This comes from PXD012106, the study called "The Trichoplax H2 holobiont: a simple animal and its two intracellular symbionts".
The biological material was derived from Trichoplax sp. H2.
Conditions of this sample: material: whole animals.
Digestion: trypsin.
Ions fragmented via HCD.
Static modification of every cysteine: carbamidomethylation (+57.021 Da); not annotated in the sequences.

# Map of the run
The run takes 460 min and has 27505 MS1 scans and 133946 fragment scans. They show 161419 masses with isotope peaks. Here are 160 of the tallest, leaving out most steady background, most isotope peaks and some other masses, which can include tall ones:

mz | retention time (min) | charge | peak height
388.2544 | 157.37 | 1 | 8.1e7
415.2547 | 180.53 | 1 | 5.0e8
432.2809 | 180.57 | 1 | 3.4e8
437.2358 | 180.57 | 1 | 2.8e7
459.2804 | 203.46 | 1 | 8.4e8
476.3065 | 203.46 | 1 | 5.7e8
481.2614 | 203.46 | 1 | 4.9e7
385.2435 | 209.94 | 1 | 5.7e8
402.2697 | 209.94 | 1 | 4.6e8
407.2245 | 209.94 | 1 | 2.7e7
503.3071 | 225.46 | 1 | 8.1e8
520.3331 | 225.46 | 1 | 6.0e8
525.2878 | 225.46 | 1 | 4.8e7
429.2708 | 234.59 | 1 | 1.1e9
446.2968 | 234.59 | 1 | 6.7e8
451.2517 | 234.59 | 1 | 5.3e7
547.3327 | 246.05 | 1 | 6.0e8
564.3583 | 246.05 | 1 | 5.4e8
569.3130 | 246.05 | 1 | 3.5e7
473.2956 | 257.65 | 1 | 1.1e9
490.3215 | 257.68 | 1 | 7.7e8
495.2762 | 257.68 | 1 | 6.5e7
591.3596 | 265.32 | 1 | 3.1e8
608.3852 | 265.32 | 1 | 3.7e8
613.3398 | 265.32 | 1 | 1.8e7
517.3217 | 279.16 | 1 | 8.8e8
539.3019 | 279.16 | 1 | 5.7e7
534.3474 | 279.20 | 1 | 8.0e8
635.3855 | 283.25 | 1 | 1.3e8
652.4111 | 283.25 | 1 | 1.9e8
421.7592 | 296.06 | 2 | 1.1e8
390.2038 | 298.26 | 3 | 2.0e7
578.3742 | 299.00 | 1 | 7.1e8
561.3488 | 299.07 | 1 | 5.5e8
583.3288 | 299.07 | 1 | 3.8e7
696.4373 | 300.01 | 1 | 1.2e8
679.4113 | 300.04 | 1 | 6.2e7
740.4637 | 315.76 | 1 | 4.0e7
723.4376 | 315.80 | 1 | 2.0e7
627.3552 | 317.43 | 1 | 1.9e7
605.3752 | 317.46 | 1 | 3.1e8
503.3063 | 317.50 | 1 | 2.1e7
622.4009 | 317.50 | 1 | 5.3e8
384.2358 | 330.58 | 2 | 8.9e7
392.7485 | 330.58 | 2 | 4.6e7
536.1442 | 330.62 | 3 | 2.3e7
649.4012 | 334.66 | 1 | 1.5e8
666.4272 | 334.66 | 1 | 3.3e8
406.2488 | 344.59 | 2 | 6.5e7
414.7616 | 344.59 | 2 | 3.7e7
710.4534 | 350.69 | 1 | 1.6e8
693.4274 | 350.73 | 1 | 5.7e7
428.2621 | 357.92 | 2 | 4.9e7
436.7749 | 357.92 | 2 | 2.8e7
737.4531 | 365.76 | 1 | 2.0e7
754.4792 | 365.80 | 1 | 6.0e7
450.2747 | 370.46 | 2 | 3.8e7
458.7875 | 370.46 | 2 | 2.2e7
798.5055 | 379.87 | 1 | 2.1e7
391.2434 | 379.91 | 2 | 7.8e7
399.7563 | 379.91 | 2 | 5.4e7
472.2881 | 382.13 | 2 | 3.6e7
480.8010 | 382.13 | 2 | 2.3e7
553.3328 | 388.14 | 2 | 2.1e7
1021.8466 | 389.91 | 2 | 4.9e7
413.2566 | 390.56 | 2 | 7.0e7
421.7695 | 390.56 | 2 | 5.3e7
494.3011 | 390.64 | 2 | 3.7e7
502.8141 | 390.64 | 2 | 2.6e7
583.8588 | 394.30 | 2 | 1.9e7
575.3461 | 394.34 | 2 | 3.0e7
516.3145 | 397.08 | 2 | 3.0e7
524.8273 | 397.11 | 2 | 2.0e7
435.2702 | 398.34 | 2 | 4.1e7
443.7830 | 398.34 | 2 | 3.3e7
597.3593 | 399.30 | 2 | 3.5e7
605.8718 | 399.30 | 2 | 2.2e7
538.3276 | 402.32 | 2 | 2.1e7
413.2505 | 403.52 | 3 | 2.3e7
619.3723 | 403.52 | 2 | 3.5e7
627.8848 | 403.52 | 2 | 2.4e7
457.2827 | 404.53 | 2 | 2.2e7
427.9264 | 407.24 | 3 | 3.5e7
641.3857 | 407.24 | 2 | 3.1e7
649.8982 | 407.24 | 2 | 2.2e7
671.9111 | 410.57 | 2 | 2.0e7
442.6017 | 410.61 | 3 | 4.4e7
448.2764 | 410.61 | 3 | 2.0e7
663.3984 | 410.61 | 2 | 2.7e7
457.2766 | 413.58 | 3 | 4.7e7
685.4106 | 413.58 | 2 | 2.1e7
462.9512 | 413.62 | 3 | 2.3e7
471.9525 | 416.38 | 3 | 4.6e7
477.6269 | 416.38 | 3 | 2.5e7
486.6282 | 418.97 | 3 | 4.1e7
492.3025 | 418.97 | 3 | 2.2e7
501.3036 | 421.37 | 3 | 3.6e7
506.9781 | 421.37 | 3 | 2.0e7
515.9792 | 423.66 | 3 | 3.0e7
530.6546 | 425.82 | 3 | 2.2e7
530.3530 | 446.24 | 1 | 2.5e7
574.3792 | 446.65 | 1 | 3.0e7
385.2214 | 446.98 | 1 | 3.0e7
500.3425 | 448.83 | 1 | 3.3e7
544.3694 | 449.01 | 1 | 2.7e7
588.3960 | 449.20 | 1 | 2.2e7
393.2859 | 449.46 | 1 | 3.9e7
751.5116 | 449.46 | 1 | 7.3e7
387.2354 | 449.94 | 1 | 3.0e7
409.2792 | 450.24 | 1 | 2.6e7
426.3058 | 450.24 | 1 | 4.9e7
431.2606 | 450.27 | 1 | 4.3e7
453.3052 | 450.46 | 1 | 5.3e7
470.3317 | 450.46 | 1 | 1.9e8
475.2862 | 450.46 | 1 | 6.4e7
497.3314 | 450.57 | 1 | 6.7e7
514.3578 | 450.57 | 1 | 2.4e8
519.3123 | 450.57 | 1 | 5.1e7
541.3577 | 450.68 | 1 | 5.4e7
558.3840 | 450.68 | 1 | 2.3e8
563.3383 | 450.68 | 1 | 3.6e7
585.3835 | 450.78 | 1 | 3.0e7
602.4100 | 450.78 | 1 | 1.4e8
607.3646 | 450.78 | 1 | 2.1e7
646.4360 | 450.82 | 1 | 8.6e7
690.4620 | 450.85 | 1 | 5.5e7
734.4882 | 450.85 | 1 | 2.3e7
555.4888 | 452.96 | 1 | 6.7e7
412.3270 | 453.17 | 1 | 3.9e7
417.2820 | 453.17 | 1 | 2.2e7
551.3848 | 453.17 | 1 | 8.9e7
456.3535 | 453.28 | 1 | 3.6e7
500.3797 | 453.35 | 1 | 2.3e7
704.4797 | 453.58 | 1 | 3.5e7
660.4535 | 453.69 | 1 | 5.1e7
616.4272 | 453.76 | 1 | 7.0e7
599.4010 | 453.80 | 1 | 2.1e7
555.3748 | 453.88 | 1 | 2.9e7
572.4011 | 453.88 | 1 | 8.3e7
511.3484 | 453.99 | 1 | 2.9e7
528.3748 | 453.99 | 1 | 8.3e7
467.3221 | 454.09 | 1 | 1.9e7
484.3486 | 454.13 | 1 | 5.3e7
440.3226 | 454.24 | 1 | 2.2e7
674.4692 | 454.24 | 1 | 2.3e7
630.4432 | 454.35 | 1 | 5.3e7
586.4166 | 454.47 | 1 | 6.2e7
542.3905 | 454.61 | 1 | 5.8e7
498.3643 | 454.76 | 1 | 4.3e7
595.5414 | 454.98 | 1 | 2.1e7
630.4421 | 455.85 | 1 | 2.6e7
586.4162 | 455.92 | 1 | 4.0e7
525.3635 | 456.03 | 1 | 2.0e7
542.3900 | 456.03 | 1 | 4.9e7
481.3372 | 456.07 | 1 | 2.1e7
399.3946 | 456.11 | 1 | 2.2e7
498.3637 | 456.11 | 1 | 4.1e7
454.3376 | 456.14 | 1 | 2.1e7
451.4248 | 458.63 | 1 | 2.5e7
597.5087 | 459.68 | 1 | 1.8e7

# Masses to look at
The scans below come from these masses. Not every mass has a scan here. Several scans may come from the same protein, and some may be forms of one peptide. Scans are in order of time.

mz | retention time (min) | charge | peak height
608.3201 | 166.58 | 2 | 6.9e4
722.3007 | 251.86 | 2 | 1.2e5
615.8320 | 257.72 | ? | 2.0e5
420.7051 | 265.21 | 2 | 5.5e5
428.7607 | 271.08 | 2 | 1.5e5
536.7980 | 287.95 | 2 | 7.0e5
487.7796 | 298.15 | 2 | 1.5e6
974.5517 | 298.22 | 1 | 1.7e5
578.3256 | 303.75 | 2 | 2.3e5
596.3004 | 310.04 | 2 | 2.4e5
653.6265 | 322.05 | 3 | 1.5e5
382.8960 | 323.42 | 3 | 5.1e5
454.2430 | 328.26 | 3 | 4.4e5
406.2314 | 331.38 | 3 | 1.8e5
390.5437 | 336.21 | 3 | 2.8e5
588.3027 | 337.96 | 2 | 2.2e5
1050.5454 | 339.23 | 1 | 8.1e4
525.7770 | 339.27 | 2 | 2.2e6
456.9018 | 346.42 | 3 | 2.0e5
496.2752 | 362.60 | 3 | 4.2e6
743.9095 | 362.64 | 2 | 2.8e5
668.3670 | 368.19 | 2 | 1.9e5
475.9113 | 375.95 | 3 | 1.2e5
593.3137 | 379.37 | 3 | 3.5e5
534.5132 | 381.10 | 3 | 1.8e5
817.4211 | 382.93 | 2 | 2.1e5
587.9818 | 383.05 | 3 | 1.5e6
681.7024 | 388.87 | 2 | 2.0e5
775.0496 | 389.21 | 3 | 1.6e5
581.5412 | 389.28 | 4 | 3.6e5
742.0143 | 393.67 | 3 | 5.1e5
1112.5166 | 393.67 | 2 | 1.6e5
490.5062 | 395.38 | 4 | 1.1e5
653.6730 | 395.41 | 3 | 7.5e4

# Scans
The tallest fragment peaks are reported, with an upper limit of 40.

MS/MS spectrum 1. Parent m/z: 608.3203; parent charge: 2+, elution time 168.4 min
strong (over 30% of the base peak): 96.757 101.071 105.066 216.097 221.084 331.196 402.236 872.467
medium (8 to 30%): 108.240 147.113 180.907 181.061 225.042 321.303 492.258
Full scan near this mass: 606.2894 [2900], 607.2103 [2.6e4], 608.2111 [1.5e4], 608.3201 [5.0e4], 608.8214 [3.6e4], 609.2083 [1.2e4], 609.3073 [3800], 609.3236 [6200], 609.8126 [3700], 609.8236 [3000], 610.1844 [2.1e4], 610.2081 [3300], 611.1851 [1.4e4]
Sequences that fit:
1. SQQTAQVAAPSK | 90%
Source protein: U6 snRNA-associated Sm-like protein LSm2 (TRIADDRAFT_53171, B3RNH8, Trichoplax adhaerens)
Peaks accounted for:
216.10,b2
331.20,y3
402.24,y4
872.47,y9
101.07,immonium Q
492.26,y10-NH3²⁺
147.11,y1

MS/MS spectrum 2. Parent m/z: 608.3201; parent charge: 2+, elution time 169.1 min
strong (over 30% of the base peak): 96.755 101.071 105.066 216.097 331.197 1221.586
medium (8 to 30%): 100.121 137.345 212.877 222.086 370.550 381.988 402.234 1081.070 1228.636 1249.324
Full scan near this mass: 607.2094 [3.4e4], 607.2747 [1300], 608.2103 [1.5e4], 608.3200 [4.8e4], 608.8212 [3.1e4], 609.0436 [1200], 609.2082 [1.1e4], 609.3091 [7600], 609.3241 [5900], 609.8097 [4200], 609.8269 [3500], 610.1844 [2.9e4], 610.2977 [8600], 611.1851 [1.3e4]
Same precursor as scan 1. The peaks in common include that scan's b2, y3 and y4.
Sequences that fit:
1. SQQTAQVAAPSK | 90%
Source protein: U6 snRNA-associated Sm-like protein LSm2 (TRIADDRAFT_53171, B3RNH8, Trichoplax adhaerens)
Peaks accounted for:
216.10,b2
331.20,y3
101.07,immonium Q
402.23,y4

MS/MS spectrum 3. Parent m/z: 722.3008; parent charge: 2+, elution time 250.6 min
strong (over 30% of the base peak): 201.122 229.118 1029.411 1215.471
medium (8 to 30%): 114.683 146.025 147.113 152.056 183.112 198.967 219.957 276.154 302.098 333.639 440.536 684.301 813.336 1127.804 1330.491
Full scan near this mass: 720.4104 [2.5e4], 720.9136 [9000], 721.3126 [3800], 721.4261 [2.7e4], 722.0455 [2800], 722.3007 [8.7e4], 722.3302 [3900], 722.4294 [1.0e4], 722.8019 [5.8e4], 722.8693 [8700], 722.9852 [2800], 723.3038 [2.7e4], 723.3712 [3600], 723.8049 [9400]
Sequences that fit:
1. IDADSEECFTEK | 99%
Source protein: GOLD domain-containing protein (TRIADDRAFT_38063, B3S4C9, Trichoplax adhaerens)
Peaks accounted for:
229.12,b2
1215.47,y10
201.12,a2
1029.41,y8
813.34,y6
1330.49,y11
147.11,y1
684.30,y5
302.10,int(DAD)
276.15,y2

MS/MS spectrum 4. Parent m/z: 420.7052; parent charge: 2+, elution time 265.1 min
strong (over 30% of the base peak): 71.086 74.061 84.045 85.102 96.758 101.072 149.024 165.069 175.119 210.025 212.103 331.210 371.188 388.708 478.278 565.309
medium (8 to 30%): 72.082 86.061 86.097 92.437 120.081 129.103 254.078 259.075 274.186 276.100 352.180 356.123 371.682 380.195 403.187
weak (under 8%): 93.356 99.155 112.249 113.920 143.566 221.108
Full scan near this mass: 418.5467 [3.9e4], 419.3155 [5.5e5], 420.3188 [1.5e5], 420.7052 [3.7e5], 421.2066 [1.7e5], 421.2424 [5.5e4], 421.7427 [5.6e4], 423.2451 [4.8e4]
Sequences that fit:
1. M(+15.99)QSFGVR | 99%
Source protein: D-3-phosphoglycerate dehydrogenase (TRIADDRAFT_37449, B3RTC6, Trichoplax adhaerens)
Peaks accounted for:
331.21,y3
175.12,y1
565.31,y5
84.05,immonium Q-NH3
478.28,y4
388.71,p-CH4SO²⁺
212.10,b2-CH4SO
101.07,immonium Q
259.08,b2-NH3
120.08,immonium F
276.10,b2
274.19,y2
72.08,immonium V

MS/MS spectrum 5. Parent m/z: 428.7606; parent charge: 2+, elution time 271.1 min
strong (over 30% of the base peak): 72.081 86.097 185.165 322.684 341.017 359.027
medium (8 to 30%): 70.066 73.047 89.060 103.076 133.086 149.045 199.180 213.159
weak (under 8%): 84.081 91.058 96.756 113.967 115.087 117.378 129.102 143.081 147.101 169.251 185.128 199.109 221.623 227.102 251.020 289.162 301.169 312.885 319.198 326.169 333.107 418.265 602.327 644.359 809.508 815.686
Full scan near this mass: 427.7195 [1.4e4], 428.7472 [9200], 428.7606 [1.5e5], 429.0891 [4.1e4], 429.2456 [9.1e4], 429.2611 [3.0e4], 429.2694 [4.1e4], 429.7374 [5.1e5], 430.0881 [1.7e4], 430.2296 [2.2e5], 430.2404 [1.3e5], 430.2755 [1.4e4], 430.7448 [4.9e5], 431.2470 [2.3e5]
Sequences that fit:
1. VLPEVTAK | 75%
Source protein: Beta-hexosaminidase (TRIADDRAFT_30868, B3S8D4, Trichoplax adhaerens), if the peptide is right
Peaks accounted for:
86.10,immonium L/I
185.17,a2
322.68,y6²⁺
72.08,immonium V
213.16,b2
70.07,immonium P
129.10,y1-H2O
227.10,int(PE)
644.36,y6
319.20,y3
326.17,int(PEV)
418.27,y4
199.11,int(PE-CO)
84.08,immonium K-NH3

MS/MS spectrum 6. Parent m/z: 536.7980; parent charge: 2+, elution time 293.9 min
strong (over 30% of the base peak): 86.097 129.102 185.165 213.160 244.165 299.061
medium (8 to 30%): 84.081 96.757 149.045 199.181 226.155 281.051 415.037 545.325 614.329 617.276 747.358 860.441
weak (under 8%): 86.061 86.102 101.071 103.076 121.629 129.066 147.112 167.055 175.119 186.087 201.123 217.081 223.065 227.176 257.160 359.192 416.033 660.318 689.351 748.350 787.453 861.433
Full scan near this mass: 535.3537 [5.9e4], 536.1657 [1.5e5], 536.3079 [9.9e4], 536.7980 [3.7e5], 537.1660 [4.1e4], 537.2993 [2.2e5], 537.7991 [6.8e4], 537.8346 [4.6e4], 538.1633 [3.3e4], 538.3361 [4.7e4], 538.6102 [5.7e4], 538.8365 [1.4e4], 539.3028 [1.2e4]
Sequences that fit:
1. VLISDSVDPK | 99%
Source protein: D-3-phosphoglycerate dehydrogenase (TRIADDRAFT_37449, B3RTC6, Trichoplax adhaerens)
Peaks accounted for:
86.10,immonium L/I
185.17,a2
244.17,y2
213.16,b2
129.10,y1-H2O
860.44,y8
747.36,y7
199.18,int(LI-CO)
84.08,immonium K-NH3
226.16,y2-H2O
147.11,y1
359.19,y3
660.32,y6
227.18,int(LI)
201.12,int(IS)

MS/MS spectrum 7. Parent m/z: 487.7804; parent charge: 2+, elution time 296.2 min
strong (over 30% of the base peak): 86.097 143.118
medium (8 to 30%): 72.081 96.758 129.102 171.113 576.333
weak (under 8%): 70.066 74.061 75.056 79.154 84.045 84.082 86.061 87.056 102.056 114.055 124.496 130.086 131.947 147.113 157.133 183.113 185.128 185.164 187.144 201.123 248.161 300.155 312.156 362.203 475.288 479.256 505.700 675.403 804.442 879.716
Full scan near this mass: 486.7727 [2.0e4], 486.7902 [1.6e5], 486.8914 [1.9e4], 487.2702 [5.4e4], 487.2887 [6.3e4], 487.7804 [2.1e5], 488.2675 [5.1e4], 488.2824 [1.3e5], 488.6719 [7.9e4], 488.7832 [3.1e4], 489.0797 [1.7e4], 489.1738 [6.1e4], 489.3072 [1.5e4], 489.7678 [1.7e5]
Sequences that fit:
1. GIEVTLNTK | 99%
Source protein: D-3-phosphoglycerate dehydrogenase (TRIADDRAFT_37449, B3RTC6, Trichoplax adhaerens)
Peaks accounted for:
143.12,a2
86.10,immonium L/I
171.11,b2
72.08,immonium V
576.33,y5
129.10,y1-H2O
675.40,y6
84.05,immonium E-H2O
804.44,y7
248.16,y2
201.12,int(VT)
147.11,y1
183.11,int(VT-H2O)
362.20,y3
475.29,y4
130.09,y1-NH3
102.06,immonium E
300.16,b3
74.06,immonium T
84.08,immonium K-NH3
87.06,immonium N

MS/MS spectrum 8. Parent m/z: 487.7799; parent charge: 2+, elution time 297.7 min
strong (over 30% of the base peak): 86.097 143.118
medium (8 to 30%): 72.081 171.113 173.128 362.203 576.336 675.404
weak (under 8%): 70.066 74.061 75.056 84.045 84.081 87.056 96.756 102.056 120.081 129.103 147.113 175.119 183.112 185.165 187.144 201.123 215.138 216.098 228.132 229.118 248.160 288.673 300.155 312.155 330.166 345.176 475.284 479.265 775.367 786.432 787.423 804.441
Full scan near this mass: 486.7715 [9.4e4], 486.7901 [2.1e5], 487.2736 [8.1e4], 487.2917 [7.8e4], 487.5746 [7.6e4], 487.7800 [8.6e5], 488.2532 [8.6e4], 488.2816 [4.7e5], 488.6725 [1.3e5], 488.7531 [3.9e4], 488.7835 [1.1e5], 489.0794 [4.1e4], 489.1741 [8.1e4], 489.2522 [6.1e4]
The same precursor as scan 7, but 2 min later. Shared peaks include scan 7's b3, y1, y2, y3, y4, y5, y6 and y7.
Sequences that fit:
1. GIEVTLNTK | 99%
Source protein: D-3-phosphoglycerate dehydrogenase (TRIADDRAFT_37449, B3RTC6, Trichoplax adhaerens)
Peaks accounted for:
143.12,a2
86.10,immonium L/I
171.11,b2
576.34,y5
173.13,int(VT-CO)
72.08,immonium V
362.20,y3
675.40,y6
129.10,y1-H2O
300.16,b3
102.06,immonium E
201.12,int(VT)
475.28,y4
804.44,y7
183.11,int(VT-H2O)
84.08,immonium K-NH3
147.11,y1
248.16,y2
74.06,immonium T
84.05,immonium E-H2O
786.43,y7-H2O
479.27,p-NH3²⁺
187.14,int(TL-CO)
215.14,int(TL)
312.16,int(EVT-H2O)
229.12,int(EV)
330.17,int(EVT)
228.13,int(LN)
87.06,immonium N
787.42,y7-NH3
216.10,int(NT)
288.67,y5²⁺
345.18,y3-NH3

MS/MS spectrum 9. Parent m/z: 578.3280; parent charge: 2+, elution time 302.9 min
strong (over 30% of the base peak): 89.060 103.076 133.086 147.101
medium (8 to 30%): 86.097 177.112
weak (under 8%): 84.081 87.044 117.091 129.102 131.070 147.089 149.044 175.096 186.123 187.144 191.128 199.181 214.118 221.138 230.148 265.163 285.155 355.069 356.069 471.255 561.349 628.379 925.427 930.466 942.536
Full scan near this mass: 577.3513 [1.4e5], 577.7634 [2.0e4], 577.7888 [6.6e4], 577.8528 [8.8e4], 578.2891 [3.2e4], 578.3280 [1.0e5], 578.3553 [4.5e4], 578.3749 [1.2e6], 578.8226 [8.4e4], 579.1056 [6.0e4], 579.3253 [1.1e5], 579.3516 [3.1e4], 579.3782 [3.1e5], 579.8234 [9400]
Sequences that fit:
1. NVNSIALATPR | 60%
Source protein: Beta-hexosaminidase (TRIADDRAFT_30868, B3S8D4, Trichoplax adhaerens), if the peptide is right
Peaks accounted for:
86.10,immonium L/I
186.12,a2
214.12,b2
628.38,y6
942.54,y9

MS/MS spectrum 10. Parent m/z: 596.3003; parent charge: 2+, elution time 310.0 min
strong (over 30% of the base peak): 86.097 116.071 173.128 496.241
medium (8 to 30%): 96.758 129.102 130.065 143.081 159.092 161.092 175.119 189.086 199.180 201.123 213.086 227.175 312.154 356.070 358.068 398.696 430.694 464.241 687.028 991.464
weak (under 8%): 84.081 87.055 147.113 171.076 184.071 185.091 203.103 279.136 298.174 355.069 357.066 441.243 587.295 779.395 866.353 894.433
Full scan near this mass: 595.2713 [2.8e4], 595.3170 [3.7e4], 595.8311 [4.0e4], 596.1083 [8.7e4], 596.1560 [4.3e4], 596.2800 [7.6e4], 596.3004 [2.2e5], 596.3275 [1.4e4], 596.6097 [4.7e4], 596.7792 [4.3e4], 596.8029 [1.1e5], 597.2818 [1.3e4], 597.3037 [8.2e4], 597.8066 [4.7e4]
Sequences that fit:
1. SLPDVKSADM(+15.99)L | 90%
Source protein: D-3-phosphoglycerate dehydrogenase (TRIADDRAFT_37449, B3RTC6, Trichoplax adhaerens)
Peaks accounted for:
173.13,a2
86.10,immonium L/I
496.24,y9²⁺
201.12,b2
464.24,y9-CH4SO²⁺
991.46,y9
312.15,int(PDV)
779.40,y7
84.08,immonium K-NH3
894.43,y8
298.17,b3
587.30,p-H2O²⁺
279.14,y2

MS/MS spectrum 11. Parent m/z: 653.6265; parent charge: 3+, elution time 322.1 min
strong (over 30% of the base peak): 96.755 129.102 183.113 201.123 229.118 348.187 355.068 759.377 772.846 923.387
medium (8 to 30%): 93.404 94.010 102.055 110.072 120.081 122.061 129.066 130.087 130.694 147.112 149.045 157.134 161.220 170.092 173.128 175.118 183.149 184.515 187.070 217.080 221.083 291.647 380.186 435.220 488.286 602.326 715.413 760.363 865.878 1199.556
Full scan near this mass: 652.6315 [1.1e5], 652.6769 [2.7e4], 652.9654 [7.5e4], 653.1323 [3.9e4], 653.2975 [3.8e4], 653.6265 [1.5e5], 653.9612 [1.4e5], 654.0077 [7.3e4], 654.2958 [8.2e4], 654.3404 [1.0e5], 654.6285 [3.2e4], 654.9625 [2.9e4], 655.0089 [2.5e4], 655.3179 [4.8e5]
Sequences that fit:
1. IDADSEECFTEKVSGGSK | 90%
Source protein: GOLD domain-containing protein (TRIADDRAFT_38063, B3S4C9, Trichoplax adhaerens)
Peaks accounted for:
129.10,y1-H2O
229.12,b2
201.12,a2
348.19,y4
923.39,y17²⁺
772.85,y14²⁺
865.88,y16²⁺
102.06,immonium E
147.11,y1
130.09,y1-NH3
435.22,y5
120.08,immonium F

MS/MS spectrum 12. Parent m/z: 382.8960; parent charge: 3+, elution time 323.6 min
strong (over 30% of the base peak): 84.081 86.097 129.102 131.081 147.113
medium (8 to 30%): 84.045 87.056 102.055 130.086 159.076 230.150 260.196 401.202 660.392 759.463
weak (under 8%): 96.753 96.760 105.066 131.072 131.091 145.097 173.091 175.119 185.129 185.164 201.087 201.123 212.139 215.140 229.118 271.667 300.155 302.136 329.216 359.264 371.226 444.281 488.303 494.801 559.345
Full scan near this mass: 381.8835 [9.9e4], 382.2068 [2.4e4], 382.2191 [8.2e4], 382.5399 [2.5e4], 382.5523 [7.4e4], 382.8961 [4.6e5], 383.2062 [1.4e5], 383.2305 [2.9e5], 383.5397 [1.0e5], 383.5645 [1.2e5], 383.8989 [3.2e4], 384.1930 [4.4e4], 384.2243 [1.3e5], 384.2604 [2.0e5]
Sequences that fit:
1. SATKVTAEVIK | 99%
Source protein: D-3-phosphoglycerate dehydrogenase (TRIADDRAFT_37449, B3RTC6, Trichoplax adhaerens)
Peaks accounted for:
129.10,y1-H2O
131.08,a2
86.10,immonium L/I
84.08,immonium K-NH3
147.11,y1
159.08,b2
660.39,y6
230.15,int(TK)
130.09,y1-NH3
260.20,y2
759.46,y7
84.05,immonium E-H2O
102.06,immonium E
401.20,int(VTAE)
359.26,y3
300.16,int(AEV)
488.30,y4
201.12,int(VT)
329.22,int(TKV)
173.09,int(AT)
201.09,int(AE)
131.09,y1-NH3 M+1
145.10,int(AT-CO)
371.23,y7-H2O²⁺
444.28,y8²⁺
229.12,int(EV)
212.14,int(TK-H2O)
559.35,y5
271.67,y5-NH3²⁺
302.14,int(TAE)
494.80,y9²⁺

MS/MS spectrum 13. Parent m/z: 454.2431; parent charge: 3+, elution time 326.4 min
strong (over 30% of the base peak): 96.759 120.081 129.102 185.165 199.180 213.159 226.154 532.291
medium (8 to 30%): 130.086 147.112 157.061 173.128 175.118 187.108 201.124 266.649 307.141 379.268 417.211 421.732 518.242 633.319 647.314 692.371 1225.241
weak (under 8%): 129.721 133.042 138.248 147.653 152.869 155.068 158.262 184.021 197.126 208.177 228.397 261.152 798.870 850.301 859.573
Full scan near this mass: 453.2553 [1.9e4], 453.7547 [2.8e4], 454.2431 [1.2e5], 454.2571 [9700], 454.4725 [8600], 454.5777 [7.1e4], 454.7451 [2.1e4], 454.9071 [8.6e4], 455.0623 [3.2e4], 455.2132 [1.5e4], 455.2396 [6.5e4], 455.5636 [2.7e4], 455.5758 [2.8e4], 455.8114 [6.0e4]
Relative to scan 6, this peptide measures about 288.13 Da heavier. Recurring here: that scan's b2 and y1. Shifted by that mass: scan 6's y2 to 532.29 (y4 here), y3 to 647.31 (y5 here).
Sequences that fit:
1. VLISDSVDPKCK | 99%
Source protein: D-3-phosphoglycerate dehydrogenase (TRIADDRAFT_37449, B3RTC6, Trichoplax adhaerens)
Peaks accounted for:
185.17,a2
129.10,y1-H2O
532.29,y4
213.16,b2
147.11,y1
266.65,y4²⁺
130.09,y1-NH3
307.14,y2
518.24,y9²⁺
647.31,y5
417.21,y7²⁺
133.04,immonium C(cam)

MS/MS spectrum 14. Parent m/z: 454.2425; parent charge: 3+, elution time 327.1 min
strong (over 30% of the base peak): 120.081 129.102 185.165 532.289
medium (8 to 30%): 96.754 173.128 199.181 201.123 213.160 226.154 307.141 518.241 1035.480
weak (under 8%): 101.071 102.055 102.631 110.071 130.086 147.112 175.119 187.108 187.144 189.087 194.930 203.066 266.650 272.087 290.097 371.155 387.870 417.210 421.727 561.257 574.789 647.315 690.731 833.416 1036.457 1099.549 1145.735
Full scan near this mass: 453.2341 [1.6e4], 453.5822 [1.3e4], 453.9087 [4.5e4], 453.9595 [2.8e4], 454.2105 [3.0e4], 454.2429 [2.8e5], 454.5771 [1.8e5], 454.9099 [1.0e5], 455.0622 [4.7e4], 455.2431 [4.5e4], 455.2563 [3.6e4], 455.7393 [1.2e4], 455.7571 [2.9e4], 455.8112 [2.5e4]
Same precursor as scan 13. Shared peaks include that scan's b2, y1, y2, y4, y4²⁺, y5, y7²⁺ and y9²⁺.
Sequences that fit:
1. VLISDSVDPKCK | 99%
Source protein: D-3-phosphoglycerate dehydrogenase (TRIADDRAFT_37449, B3RTC6, Trichoplax adhaerens)
Peaks accounted for:
185.17,a2
532.29,y4
129.10,y1-H2O
213.16,b2
1035.48,y9
518.24,y9²⁺
173.13,int(IS-CO)
226.15,int(PK)
307.14,y2
201.12,int(IS)
203.07,int(SD)
147.11,y1
130.09,y1-NH3
833.42,y7
272.09,int(SDS-H2O)
187.11,int(SV)
647.32,y5
417.21,y7²⁺
574.79,y10²⁺
266.65,y4²⁺
290.10,int(SDS)

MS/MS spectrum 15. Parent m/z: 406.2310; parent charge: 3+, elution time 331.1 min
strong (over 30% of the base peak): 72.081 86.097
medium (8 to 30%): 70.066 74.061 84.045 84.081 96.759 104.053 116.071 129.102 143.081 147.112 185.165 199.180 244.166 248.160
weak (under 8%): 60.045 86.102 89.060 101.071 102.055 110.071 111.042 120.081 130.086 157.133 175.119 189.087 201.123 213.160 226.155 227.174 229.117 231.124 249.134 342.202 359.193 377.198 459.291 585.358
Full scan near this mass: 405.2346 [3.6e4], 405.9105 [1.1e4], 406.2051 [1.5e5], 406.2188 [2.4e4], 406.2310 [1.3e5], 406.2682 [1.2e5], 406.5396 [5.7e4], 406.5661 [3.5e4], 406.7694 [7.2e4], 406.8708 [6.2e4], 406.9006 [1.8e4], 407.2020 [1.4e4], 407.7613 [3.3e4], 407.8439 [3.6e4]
Sequences that fit:
1. STLVEEVSKPK | 90%
Source protein: Acylamino-acid-releasing enzyme (TRIADDRAFT_24080, B3RUX4, Trichoplax adhaerens)
Peaks accounted for:
86.10,immonium L/I
72.08,immonium V
129.10,y1-H2O
84.08,immonium K-NH3
244.17,y2
147.11,y1
84.05,immonium E-H2O
70.07,immonium P
74.06,y1²⁺
185.17,int(LV-CO)
201.12,int(VE-CO)
60.05,a1
130.09,y1-NH3
459.29,y4
226.16,y2-H2O
189.09,b2
102.06,immonium E
342.20,int(LVE)
229.12,int(VE)
213.16,int(LV)

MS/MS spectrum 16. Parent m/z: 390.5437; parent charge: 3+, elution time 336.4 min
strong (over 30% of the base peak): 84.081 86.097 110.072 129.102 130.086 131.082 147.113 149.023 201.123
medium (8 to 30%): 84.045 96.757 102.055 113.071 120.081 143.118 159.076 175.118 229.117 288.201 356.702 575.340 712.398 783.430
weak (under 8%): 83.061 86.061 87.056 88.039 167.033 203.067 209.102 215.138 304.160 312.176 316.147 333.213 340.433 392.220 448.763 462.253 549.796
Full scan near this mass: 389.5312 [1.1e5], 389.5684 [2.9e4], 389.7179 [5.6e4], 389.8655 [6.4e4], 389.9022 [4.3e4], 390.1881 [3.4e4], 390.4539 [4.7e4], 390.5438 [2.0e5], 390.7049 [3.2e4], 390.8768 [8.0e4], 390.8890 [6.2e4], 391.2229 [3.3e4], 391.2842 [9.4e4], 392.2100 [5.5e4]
Sequences that fit:
1. ASDLAHLESVK | 99%
Source protein: Propionyl-CoA carboxylase beta chain, mitochondrial (TRIADDRAFT_52211, B3RM28, Trichoplax adhaerens)
Peaks accounted for:
86.10,immonium L/I
129.10,y1-H2O
84.08,immonium K-NH3
147.11,y1
131.08,a2
130.09,y1-NH3
201.12,int(DL-CO)
110.07,immonium H
356.70,y6²⁺
159.08,b2
84.05,immonium E-H2O
783.43,y7
102.06,immonium E
575.34,y5
712.40,y6
229.12,int(DL)
88.04,immonium D
448.76,y8²⁺
333.21,y3
392.22,y7²⁺
549.80,y10²⁺
209.10,int(AH)
462.25,y4
316.15,int(SDL)
203.07,int(SD)

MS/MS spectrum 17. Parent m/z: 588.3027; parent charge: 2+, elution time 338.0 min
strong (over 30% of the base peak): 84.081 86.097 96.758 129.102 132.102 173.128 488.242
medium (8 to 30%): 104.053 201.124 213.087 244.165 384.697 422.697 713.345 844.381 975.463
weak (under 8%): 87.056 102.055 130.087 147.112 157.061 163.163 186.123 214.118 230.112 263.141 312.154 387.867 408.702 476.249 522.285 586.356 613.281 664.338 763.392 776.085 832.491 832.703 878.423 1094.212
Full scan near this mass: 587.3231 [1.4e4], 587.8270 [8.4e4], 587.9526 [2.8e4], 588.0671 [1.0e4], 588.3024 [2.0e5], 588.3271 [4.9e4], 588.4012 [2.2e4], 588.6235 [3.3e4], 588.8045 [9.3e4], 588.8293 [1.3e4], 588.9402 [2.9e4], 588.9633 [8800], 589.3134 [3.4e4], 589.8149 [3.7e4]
Relative to scan 10, the neutral mass is about 16.00 Da lighter. Recurring here: that scan's b2. Shifted by that mass, divided by the ion's charge: scan 10's y2 to 263.14, y7 to 763.39, y8 to 878.42, y9 to 975.46, y9²⁺ to 488.24.
Sequences that fit:
1. SLPDVKSADML | 99%
Source protein: D-3-phosphoglycerate dehydrogenase (TRIADDRAFT_37449, B3RTC6, Trichoplax adhaerens)
Peaks accounted for:
173.13,a2
86.10,immonium L/I
84.08,immonium K-NH3
488.24,y9²⁺
132.10,y1
201.12,b2
213.09,int(PD)
104.05,immonium M
975.46,y9
878.42,y8
312.15,int(PDV)
763.39,y7
263.14,y2
664.34,y6

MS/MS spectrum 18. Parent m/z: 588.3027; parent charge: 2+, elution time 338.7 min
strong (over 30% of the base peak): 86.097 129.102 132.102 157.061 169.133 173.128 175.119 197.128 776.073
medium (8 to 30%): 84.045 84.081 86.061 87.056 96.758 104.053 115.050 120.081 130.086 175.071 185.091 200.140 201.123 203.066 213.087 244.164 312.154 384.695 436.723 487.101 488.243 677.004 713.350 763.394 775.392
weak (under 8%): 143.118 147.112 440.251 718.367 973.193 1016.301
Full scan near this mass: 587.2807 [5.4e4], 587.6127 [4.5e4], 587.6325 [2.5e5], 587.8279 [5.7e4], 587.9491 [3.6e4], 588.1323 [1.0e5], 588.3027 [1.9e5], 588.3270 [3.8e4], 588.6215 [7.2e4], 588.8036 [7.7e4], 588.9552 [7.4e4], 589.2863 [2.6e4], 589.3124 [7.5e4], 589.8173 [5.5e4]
The same precursor as scan 17. The peaks in common include that scan's b2, y1, y7 and y9²⁺.
Sequences that fit:
1. SLPDVKSADML | 90%
Source protein: D-3-phosphoglycerate dehydrogenase (TRIADDRAFT_37449, B3RTC6, Trichoplax adhaerens)
Peaks accounted for:
86.10,immonium L/I
173.13,a2
132.10,y1
488.24,y9²⁺
84.08,immonium K-NH3
201.12,b2
104.05,immonium M
763.39,y7
312.15,int(PDV)
440.25,int(PDVK)

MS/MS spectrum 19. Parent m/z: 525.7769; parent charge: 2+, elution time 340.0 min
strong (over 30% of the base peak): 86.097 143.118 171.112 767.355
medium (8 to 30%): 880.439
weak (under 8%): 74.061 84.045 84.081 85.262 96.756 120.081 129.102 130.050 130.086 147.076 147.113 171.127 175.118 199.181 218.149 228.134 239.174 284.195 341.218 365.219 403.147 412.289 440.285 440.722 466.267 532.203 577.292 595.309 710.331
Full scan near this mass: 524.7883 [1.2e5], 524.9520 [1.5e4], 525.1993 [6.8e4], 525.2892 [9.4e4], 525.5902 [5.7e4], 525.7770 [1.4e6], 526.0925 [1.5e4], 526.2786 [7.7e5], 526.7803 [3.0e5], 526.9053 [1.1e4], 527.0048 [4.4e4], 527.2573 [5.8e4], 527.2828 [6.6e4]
Sequences that fit:
1. GLLGDETFAK | 99%
Source protein: D-3-phosphoglycerate dehydrogenase (TRIADDRAFT_37449, B3RTC6, Trichoplax adhaerens)
Peaks accounted for:
86.10,immonium L/I
143.12,a2
767.36,y7
171.11,b2
880.44,y8
129.10,y1-H2O
710.33,y6
218.15,y2
595.31,y5
466.27,y4
365.22,y3
147.11,y1
120.08,immonium F
84.08,immonium K-NH3
284.20,b3
440.72,y8²⁺
74.06,immonium T
84.05,immonium E-H2O
341.22,b4
403.15,int(GDET)
577.29,y5-H2O
130.09,y1-NH3

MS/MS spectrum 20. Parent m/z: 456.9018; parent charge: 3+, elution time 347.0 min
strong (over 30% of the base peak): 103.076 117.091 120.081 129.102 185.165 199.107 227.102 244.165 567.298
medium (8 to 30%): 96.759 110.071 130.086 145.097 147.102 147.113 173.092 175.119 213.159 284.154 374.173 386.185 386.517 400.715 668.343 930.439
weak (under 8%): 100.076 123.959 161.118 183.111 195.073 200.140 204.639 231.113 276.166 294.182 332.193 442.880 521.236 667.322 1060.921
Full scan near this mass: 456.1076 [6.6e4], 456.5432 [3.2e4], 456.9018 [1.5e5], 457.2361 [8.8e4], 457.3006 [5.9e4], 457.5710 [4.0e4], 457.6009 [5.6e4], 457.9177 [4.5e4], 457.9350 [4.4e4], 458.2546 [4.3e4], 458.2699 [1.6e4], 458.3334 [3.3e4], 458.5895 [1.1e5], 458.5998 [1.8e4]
Sequences that fit:
1. VIPEFDTPGHTR | 99%
Source protein: Beta-hexosaminidase (TRIADDRAFT_30868, B3S8D4, Trichoplax adhaerens)
Peaks accounted for:
185.17,a2
120.08,immonium F
567.30,y5
930.44,y8
175.12,y1
110.07,immonium H
284.15,y5²⁺
213.16,b2
374.17,int(PEF)
668.34,y6
386.52,y10³⁺ M+1
386.19,y10³⁺
276.17,y2
521.24,y9-H2O²⁺

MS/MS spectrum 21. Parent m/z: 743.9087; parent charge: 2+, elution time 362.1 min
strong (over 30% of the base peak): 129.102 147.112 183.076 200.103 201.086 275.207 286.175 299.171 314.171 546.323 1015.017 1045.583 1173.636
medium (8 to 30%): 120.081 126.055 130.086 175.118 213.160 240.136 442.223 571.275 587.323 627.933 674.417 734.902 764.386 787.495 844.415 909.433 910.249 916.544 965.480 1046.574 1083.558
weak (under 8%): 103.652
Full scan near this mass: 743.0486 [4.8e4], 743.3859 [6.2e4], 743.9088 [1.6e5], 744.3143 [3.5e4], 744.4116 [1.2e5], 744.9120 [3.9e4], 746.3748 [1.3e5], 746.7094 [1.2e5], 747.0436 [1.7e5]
Sequences that fit:
1. (+42.01)-SALQEEIKAAEKK | 99%
Source protein: DUF4440 domain-containing protein (TRIADDRAFT_63889, B3RW04, Trichoplax adhaerens)
Peaks accounted for:
129.10,y1-H2O
314.17,b3
1045.58,y9
275.21,y2
183.08,b2-H2O
286.18,a3
1173.64,y10
201.09,b2
147.11,y1
546.32,y5
787.50,y7
571.28,b5
674.42,y6
734.90,p-H2O²⁺
587.32,y10²⁺
1083.56,b10
442.22,b4
916.54,y8
130.09,y1-NH3

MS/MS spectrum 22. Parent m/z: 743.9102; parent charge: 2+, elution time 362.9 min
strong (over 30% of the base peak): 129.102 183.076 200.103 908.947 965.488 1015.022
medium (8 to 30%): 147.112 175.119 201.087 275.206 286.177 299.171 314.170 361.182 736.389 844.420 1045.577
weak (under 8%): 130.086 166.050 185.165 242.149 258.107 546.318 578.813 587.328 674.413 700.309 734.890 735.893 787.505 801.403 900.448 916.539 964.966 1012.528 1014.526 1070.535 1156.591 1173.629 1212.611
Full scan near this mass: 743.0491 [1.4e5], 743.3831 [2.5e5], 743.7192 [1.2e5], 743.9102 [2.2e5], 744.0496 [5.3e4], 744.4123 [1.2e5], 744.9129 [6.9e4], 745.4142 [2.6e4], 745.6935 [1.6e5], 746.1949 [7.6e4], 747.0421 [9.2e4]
Same precursor as scan 21. Shared peaks include that scan's y2, y5, y6, y7, y8, y9, y10 and y10²⁺.
Sequences that fit:
1. (+42.01)-SALQEEIKAAEKK | 99%
Source protein: DUF4440 domain-containing protein (TRIADDRAFT_63889, B3RW04, Trichoplax adhaerens)
Peaks accounted for:
183.08,b2-H2O
129.10,y1-H2O
1045.58,y9
147.11,y1
314.17,b3
201.09,b2
286.18,a3
275.21,y2
1173.63,y10
916.54,y8
674.41,y6
700.31,b6
546.32,y5
578.81,y10-NH3²⁺
787.51,y7
130.09,y1-NH3
1212.61,b11
734.89,p-H2O²⁺
587.33,y10²⁺
1012.53,b9

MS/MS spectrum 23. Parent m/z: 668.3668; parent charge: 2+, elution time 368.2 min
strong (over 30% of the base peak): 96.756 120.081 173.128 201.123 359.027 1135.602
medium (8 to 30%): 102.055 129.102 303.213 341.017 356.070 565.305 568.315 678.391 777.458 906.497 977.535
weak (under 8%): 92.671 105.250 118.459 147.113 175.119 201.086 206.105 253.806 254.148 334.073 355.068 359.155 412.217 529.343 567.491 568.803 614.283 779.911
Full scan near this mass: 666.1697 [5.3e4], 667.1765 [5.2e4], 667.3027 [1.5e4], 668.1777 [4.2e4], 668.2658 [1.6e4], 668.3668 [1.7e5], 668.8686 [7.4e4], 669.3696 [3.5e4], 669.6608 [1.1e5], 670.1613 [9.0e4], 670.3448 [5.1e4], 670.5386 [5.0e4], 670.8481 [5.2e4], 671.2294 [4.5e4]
Sequences that fit:
1. SLGTAEVIFDRK | 99%
Source protein: RRM domain-containing protein (TRIADDRAFT_53742, B3RQ16, Trichoplax adhaerens)
Peaks accounted for:
173.13,a2
201.12,b2
1135.60,y10
120.08,immonium F
777.46,y6
906.50,y7
129.10,y1-H2O
678.39,y5
303.21,y2
977.54,y8
565.31,y4
568.32,y10²⁺
102.06,immonium E
412.22,b5-H2O
147.11,y1
359.16,int(GTAE)
201.09,int(AE)

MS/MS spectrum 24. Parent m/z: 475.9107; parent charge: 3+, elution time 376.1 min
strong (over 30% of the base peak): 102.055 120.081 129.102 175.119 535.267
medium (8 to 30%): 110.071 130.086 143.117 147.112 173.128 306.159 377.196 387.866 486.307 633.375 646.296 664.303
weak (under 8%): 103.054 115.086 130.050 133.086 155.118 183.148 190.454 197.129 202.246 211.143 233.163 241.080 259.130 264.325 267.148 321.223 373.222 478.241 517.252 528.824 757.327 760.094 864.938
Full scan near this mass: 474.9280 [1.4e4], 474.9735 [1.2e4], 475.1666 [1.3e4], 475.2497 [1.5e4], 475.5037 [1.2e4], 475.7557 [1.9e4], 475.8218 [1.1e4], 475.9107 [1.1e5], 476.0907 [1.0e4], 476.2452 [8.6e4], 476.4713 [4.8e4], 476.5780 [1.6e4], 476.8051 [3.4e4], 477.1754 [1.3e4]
Sequences that fit:
1. KPIFFEEGTAMR | 99%
Source protein: Cytosolic purine 5'-nucleotidase (TRIADDRAFT_64353, B3SB65, Trichoplax adhaerens)
Peaks accounted for:
120.08,immonium F
102.06,immonium E
175.12,y1
535.27,y5
377.20,y3
486.31,b4
633.38,b5
664.30,y6
646.30,y6-H2O
306.16,y2
517.25,y5-H2O
259.13,y5-H2O²⁺
183.15,int(PI-CO)
211.14,int(PI)
478.24,y4

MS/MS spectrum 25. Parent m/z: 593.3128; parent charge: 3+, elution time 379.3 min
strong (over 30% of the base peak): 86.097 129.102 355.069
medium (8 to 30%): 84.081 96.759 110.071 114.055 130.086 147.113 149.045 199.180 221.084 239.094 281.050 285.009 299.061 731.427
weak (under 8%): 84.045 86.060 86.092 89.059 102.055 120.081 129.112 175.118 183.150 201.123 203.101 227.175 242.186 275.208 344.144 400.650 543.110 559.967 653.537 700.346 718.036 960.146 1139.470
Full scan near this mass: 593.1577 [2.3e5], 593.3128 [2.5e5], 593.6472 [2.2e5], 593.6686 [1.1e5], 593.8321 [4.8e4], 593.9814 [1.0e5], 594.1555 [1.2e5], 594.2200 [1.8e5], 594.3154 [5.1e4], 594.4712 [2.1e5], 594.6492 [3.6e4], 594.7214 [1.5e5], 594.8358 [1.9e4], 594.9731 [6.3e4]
Sequences that fit:
1. (+42.01)-ATEKIDM(+15.99)SLDDIIKK | 90%
Source protein: RRM domain-containing protein (TRIADDRAFT_53742, B3RQ16, Trichoplax adhaerens)
Peaks accounted for:
86.10,immonium L/I
129.10,y1-H2O
84.08,immonium K-NH3
731.43,y6
114.06,b1
147.11,y1
130.09,y1-NH3
86.06,a1
344.14,b3
700.35,b6
102.06,immonium E
275.21,y2
84.05,immonium E-H2O

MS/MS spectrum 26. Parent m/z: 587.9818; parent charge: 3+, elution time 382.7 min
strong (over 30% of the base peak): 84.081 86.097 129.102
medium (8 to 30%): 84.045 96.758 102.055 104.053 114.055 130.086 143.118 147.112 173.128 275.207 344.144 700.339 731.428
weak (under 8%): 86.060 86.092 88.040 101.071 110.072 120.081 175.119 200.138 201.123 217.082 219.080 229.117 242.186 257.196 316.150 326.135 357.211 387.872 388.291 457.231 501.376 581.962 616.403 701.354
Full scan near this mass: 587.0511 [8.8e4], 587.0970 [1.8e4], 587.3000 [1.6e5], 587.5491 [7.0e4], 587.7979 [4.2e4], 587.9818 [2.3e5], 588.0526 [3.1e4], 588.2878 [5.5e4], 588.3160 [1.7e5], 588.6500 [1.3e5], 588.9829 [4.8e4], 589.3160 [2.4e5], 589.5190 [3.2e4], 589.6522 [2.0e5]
Against scan 25, the neutral mass is about 15.99 Da lighter. Shared peaks include scan 25's b1, b3, y1, y2 and y6.
Sequences that fit:
1. (+42.01)-ATEKIDMSLDDIIKK | 99%
Source protein: RRM domain-containing protein (TRIADDRAFT_53742, B3RQ16, Trichoplax adhaerens)
Peaks accounted for:
86.10,immonium L/I
129.10,y1-H2O
84.08,immonium K-NH3
104.05,immonium M
731.43,y6
147.11,y1
102.06,immonium E
84.05,immonium E-H2O
130.09,y1-NH3
275.21,y2
344.14,b3
173.13,int(SL-CO)
114.06,b1
201.12,int(SL)
388.29,y3
86.06,a1
501.38,y4
326.14,b3-H2O
242.19,int(KI)
219.08,int(MS)
257.20,y2-H2O
457.23,int(LDDI)
316.15,a3
616.40,y5
229.12,int(ID)
357.21,y6-H2O²⁺
88.04,immonium D

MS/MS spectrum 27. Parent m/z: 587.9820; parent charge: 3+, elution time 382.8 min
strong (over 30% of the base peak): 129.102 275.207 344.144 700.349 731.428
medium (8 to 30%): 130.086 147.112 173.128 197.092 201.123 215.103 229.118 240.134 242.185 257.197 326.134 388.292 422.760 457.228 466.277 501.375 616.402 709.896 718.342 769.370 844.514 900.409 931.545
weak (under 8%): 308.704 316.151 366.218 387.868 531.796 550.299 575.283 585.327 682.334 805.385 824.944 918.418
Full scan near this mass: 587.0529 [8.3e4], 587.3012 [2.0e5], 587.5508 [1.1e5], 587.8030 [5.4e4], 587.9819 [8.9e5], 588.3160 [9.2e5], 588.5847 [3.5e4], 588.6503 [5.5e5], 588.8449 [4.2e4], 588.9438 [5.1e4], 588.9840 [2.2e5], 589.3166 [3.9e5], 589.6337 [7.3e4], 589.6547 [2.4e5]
The same precursor as scan 26 and at about the same time. The peaks in common include scan 26's b3, y1, y2, y3, y4, y5 and y6.
Sequences that fit:
1. (+42.01)-ATEKIDMSLDDIIKK | 99%
Source protein: RRM domain-containing protein (TRIADDRAFT_53742, B3RQ16, Trichoplax adhaerens)
Peaks accounted for:
129.10,y1-H2O
731.43,y6
700.35,b6
275.21,y2
344.14,b3
616.40,y5
147.11,y1
844.51,y7
388.29,y3
242.19,int(KI)
931.55,y8
501.38,y4
173.13,int(SL-CO)
130.09,y1-NH3
201.12,int(SL)
326.13,b3-H2O
229.12,int(ID)
457.23,int(LDDI)
900.41,b8-H2O
257.20,y2-H2O
422.76,y7²⁺
197.09,b2-H2O
709.90,y12²⁺
466.28,y8²⁺
215.10,b2
316.15,a3
824.94,y14²⁺
550.30,y14³⁺
585.33,b5
308.70,y5²⁺
531.80,y9²⁺
366.22,y6²⁺
918.42,b8
682.33,b6-H2O

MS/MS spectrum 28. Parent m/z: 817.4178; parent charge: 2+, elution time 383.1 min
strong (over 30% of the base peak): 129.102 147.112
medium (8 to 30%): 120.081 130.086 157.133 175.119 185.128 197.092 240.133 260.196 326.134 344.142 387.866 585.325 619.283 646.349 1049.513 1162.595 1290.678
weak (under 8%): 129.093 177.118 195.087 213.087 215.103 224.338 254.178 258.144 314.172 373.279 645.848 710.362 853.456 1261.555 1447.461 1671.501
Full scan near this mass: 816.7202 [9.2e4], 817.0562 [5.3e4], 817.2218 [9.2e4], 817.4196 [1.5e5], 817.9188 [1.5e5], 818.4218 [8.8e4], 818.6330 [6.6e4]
Against scan 26, this peptide measures about 128.10 Da lighter. Shared peaks include that scan's b3 and y1. Shifted by that mass: that scan's y3 to 260.20 (y2 here), y4 to 373.28 (y3 here).
Sequences that fit:
1. (+42.01)-ATEKIDMSLDDIIK | 99%
Source protein: RRM domain-containing protein (TRIADDRAFT_53742, B3RQ16, Trichoplax adhaerens)
Peaks accounted for:
129.10,y1-H2O
147.11,y1
326.13,b3-H2O
1162.60,y10
260.20,y2
1049.51,y9
130.09,y1-NH3
585.33,b5
240.13,int(EK-H2O)
197.09,b2-H2O
344.14,b3
646.35,y11²⁺ M+1
1290.68,y11
373.28,y3
1261.56,b11
645.85,y11²⁺
215.10,b2
258.14,int(EK)
710.36,y12²⁺

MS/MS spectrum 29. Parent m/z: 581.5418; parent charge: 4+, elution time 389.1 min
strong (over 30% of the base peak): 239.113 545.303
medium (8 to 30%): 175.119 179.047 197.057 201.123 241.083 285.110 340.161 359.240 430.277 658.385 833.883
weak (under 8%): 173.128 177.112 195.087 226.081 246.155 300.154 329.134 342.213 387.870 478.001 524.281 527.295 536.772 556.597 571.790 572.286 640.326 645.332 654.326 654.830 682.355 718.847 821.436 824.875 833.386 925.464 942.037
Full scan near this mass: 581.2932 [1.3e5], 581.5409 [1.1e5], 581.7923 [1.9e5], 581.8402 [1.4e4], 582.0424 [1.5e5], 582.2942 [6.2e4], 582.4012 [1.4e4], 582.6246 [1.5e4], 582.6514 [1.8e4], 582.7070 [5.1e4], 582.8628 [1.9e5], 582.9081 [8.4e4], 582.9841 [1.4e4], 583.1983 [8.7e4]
Sequences that fit:
1. THTALSGVAHNAFENDIDALAR | 99%
Source protein: Propionyl-CoA carboxylase beta chain, mitochondrial (TRIADDRAFT_52211, B3RM28, Trichoplax adhaerens)
Peaks accounted for:
545.30,y5
239.11,b2
430.28,y4
175.12,y1
658.39,y6
201.12,int(LS)
359.24,y3
340.16,b3
173.13,int(LS-CO)
654.83,b13²⁺ M+1
824.88,b16-NH3²⁺
833.39,b16²⁺
718.85,b14²⁺
654.33,b13²⁺
342.21,y3-NH3
300.15,int(IDA)
246.16,y2
524.28,b5
527.30,y5-H2O
571.79,b12-H2O²⁺

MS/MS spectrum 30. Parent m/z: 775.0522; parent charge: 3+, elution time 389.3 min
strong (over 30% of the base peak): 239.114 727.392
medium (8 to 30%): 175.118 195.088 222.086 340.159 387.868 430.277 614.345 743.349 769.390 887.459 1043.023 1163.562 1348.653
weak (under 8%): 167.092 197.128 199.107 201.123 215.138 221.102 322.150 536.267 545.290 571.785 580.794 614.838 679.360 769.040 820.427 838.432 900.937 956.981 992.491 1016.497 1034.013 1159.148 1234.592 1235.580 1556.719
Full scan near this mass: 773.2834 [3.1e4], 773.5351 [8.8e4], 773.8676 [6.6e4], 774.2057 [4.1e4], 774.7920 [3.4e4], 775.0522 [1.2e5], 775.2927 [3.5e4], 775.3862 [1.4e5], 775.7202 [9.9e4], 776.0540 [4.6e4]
The same neutral mass as scan 29, at another charge and at about the same time. Recurring here: that scan's b2, b3, y1 and y4.
Sequences that fit:
1. THTALSGVAHNAFENDIDALAR | 99%
Source protein: Propionyl-CoA carboxylase beta chain, mitochondrial (TRIADDRAFT_52211, B3RM28, Trichoplax adhaerens)
Peaks accounted for:
239.11,b2
1043.02,y20²⁺
430.28,y4
769.39,p-NH3³⁺
1348.65,y12
175.12,y1
1163.56,y10
887.46,y8
743.35,y13²⁺
340.16,b3
1034.01,y20-H2O²⁺
571.79,b12-H2O²⁺
1234.59,y11
536.27,b11-H2O²⁺
221.10,b2-H2O
769.04,p-H2O³⁺
992.49,y19²⁺
1016.50,y9
580.79,b12²⁺
956.98,y18²⁺
322.15,b3-H2O
838.43,b9
820.43,b9-H2O
201.12,int(LS)
1556.72,y14

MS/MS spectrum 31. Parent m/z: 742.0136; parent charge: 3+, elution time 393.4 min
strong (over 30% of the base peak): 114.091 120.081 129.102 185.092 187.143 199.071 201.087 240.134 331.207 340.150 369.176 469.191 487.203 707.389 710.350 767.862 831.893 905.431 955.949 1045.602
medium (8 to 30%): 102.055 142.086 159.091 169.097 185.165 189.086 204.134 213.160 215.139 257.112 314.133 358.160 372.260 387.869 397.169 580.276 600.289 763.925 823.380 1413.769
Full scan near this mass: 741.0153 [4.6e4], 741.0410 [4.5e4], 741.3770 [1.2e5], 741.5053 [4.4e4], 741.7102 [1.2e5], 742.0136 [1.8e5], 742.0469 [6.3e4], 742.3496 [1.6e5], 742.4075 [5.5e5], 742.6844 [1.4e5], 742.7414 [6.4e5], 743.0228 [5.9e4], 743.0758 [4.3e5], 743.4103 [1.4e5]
Sequences that fit:
1. (+42.01)-AAETFQDFINQAEDRDGVR | 90%
Source protein: Protein transport protein SEC23 (TRIADDRAFT_51161, B3SCN7, Trichoplax adhaerens)
Peaks accounted for:
831.89,y14²⁺
710.35,y12²⁺
185.09,b2
905.43,y15²⁺
120.08,immonium F
955.95,y16²⁺
767.86,y13²⁺
331.21,y3
314.13,b3
580.28,y10²⁺
823.38,y14-NH3²⁺
102.06,immonium E
397.17,b4-H2O

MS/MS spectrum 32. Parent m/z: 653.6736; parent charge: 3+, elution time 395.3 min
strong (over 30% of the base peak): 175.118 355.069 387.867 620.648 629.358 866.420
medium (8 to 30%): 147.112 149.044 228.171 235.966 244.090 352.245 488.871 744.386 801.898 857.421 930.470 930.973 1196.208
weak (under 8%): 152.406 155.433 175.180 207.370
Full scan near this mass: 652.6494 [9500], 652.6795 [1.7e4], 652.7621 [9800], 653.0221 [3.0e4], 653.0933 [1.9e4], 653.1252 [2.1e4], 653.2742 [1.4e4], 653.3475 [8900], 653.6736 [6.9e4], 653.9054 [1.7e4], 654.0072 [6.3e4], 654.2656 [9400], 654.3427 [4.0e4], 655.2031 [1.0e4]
Sequences that fit:
1. VKEDDDLREEIESILR | 90%
Source protein: Cilia- and flagella-associated protein 43 (TRIADDRAFT_60769, B3S8W7, Trichoplax adhaerens)
Peaks accounted for:
866.42,y14²⁺
629.36,y10²⁺
620.65,y15³⁺
175.12,y1
801.90,y13²⁺
744.39,y12²⁺
930.97,y15²⁺ M+1
857.42,y14-H2O²⁺
228.17,b2
930.47,y15²⁺

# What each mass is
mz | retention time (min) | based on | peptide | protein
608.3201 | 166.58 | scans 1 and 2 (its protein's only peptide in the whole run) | SQQTAQVAAPSK | U6 snRNA-associated Sm-like protein LSm2 (B3RNH8) (rests on one peptide)
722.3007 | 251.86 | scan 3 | IDADSEECFTEK | GOLD domain-containing protein (B3S4C9)
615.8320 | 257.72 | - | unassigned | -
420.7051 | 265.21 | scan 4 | M(+15.99)QSFGVR | D-3-phosphoglycerate dehydrogenase (B3RTC6)
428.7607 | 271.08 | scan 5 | VLPEVTAK (uncertain) | Beta-hexosaminidase (B3S8D4), if the peptide is right
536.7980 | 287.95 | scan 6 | VLISDSVDPK | D-3-phosphoglycerate dehydrogenase (B3RTC6)
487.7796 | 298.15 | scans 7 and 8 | GIEVTLNTK | D-3-phosphoglycerate dehydrogenase (B3RTC6)
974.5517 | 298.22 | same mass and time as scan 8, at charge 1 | GIEVTLNTK | D-3-phosphoglycerate dehydrogenase (B3RTC6)
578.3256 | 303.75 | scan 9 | NVNSIALATPR (uncertain) | Beta-hexosaminidase (B3S8D4), if the peptide is right
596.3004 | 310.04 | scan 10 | SLPDVKSADM(+15.99)L | D-3-phosphoglycerate dehydrogenase (B3RTC6)
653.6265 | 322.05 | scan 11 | IDADSEECFTEKVSGGSK | GOLD domain-containing protein (B3S4C9)
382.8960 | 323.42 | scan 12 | SATKVTAEVIK | D-3-phosphoglycerate dehydrogenase (B3RTC6)
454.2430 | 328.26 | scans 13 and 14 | VLISDSVDPKCK | D-3-phosphoglycerate dehydrogenase (B3RTC6)
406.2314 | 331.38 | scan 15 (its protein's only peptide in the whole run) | STLVEEVSKPK | Acylamino-acid-releasing enzyme (B3RUX4) (rests on one peptide)
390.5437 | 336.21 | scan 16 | ASDLAHLESVK | Propionyl-CoA carboxylase beta chain, mitochondrial (B3RM28)
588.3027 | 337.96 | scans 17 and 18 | SLPDVKSADML | D-3-phosphoglycerate dehydrogenase (B3RTC6)
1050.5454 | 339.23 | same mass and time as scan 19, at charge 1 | GLLGDETFAK | D-3-phosphoglycerate dehydrogenase (B3RTC6)
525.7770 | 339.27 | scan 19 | GLLGDETFAK | D-3-phosphoglycerate dehydrogenase (B3RTC6)
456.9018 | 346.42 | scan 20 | VIPEFDTPGHTR | Beta-hexosaminidase (B3S8D4)
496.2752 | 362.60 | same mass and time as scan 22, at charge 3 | (+42.01)-SALQEEIKAAEKK | DUF4440 domain-containing protein (B3RW04)
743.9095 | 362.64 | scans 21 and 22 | (+42.01)-SALQEEIKAAEKK | DUF4440 domain-containing protein (B3RW04)
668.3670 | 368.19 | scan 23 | SLGTAEVIFDRK | RRM domain-containing protein (B3RQ16)
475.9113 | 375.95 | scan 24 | KPIFFEEGTAMR | Cytosolic purine 5'-nucleotidase (B3SB65)
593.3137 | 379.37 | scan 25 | (+42.01)-ATEKIDM(+15.99)SLDDIIKK | RRM domain-containing protein (B3RQ16)
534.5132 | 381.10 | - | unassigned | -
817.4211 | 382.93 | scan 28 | (+42.01)-ATEKIDMSLDDIIK | RRM domain-containing protein (B3RQ16)
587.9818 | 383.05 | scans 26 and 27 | (+42.01)-ATEKIDMSLDDIIKK | RRM domain-containing protein (B3RQ16)
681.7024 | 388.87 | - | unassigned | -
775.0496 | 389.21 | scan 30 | THTALSGVAHNAFENDIDALAR | Propionyl-CoA carboxylase beta chain, mitochondrial (B3RM28)
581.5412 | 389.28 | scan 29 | THTALSGVAHNAFENDIDALAR | Propionyl-CoA carboxylase beta chain, mitochondrial (B3RM28)
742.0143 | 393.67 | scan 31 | (+42.01)-AAETFQDFINQAEDRDGVR | Protein transport protein SEC23 (B3SCN7)
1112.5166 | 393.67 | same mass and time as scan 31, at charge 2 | (+42.01)-AAETFQDFINQAEDRDGVR | Protein transport protein SEC23 (B3SCN7)
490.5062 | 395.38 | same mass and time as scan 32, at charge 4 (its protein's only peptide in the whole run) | VKEDDDLREEIESILR | Cilia- and flagella-associated protein 43 (B3S8W7) (rests on one peptide)
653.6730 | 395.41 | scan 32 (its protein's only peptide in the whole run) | VKEDDDLREEIESILR | Cilia- and flagella-associated protein 43 (B3S8W7) (rests on one peptide)

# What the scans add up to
- Scans 3 and 11: 2 peptides of GOLD domain-containing protein (TRIADDRAFT_38063, B3S4C9, Trichoplax adhaerens). These scans cover residues 25-42 of its 206 residues.
- Scans 4, 6, 7, 8, 10, 12, 13, 14, 17, 18 and 19: 7 peptides of D-3-phosphoglycerate dehydrogenase (TRIADDRAFT_37449, B3RTC6, Trichoplax adhaerens). These scans cover residues 7-18, 25-33, 53-63, 162-168, 213-222 and 510-520 of its 520 residues.
- Scans 16, 29 and 30: 2 peptides of Propionyl-CoA carboxylase beta chain, mitochondrial (TRIADDRAFT_52211, B3RM28, Trichoplax adhaerens). These scans cover residues 37-47 and 255-276 of its 543 residues.
- Scans 23, 25, 26, 27 and 28: 3 peptides of RRM domain-containing protein (TRIADDRAFT_53742, B3RQ16, Trichoplax adhaerens). These scans cover residues 2-16 and 129-140 of its 245 residues.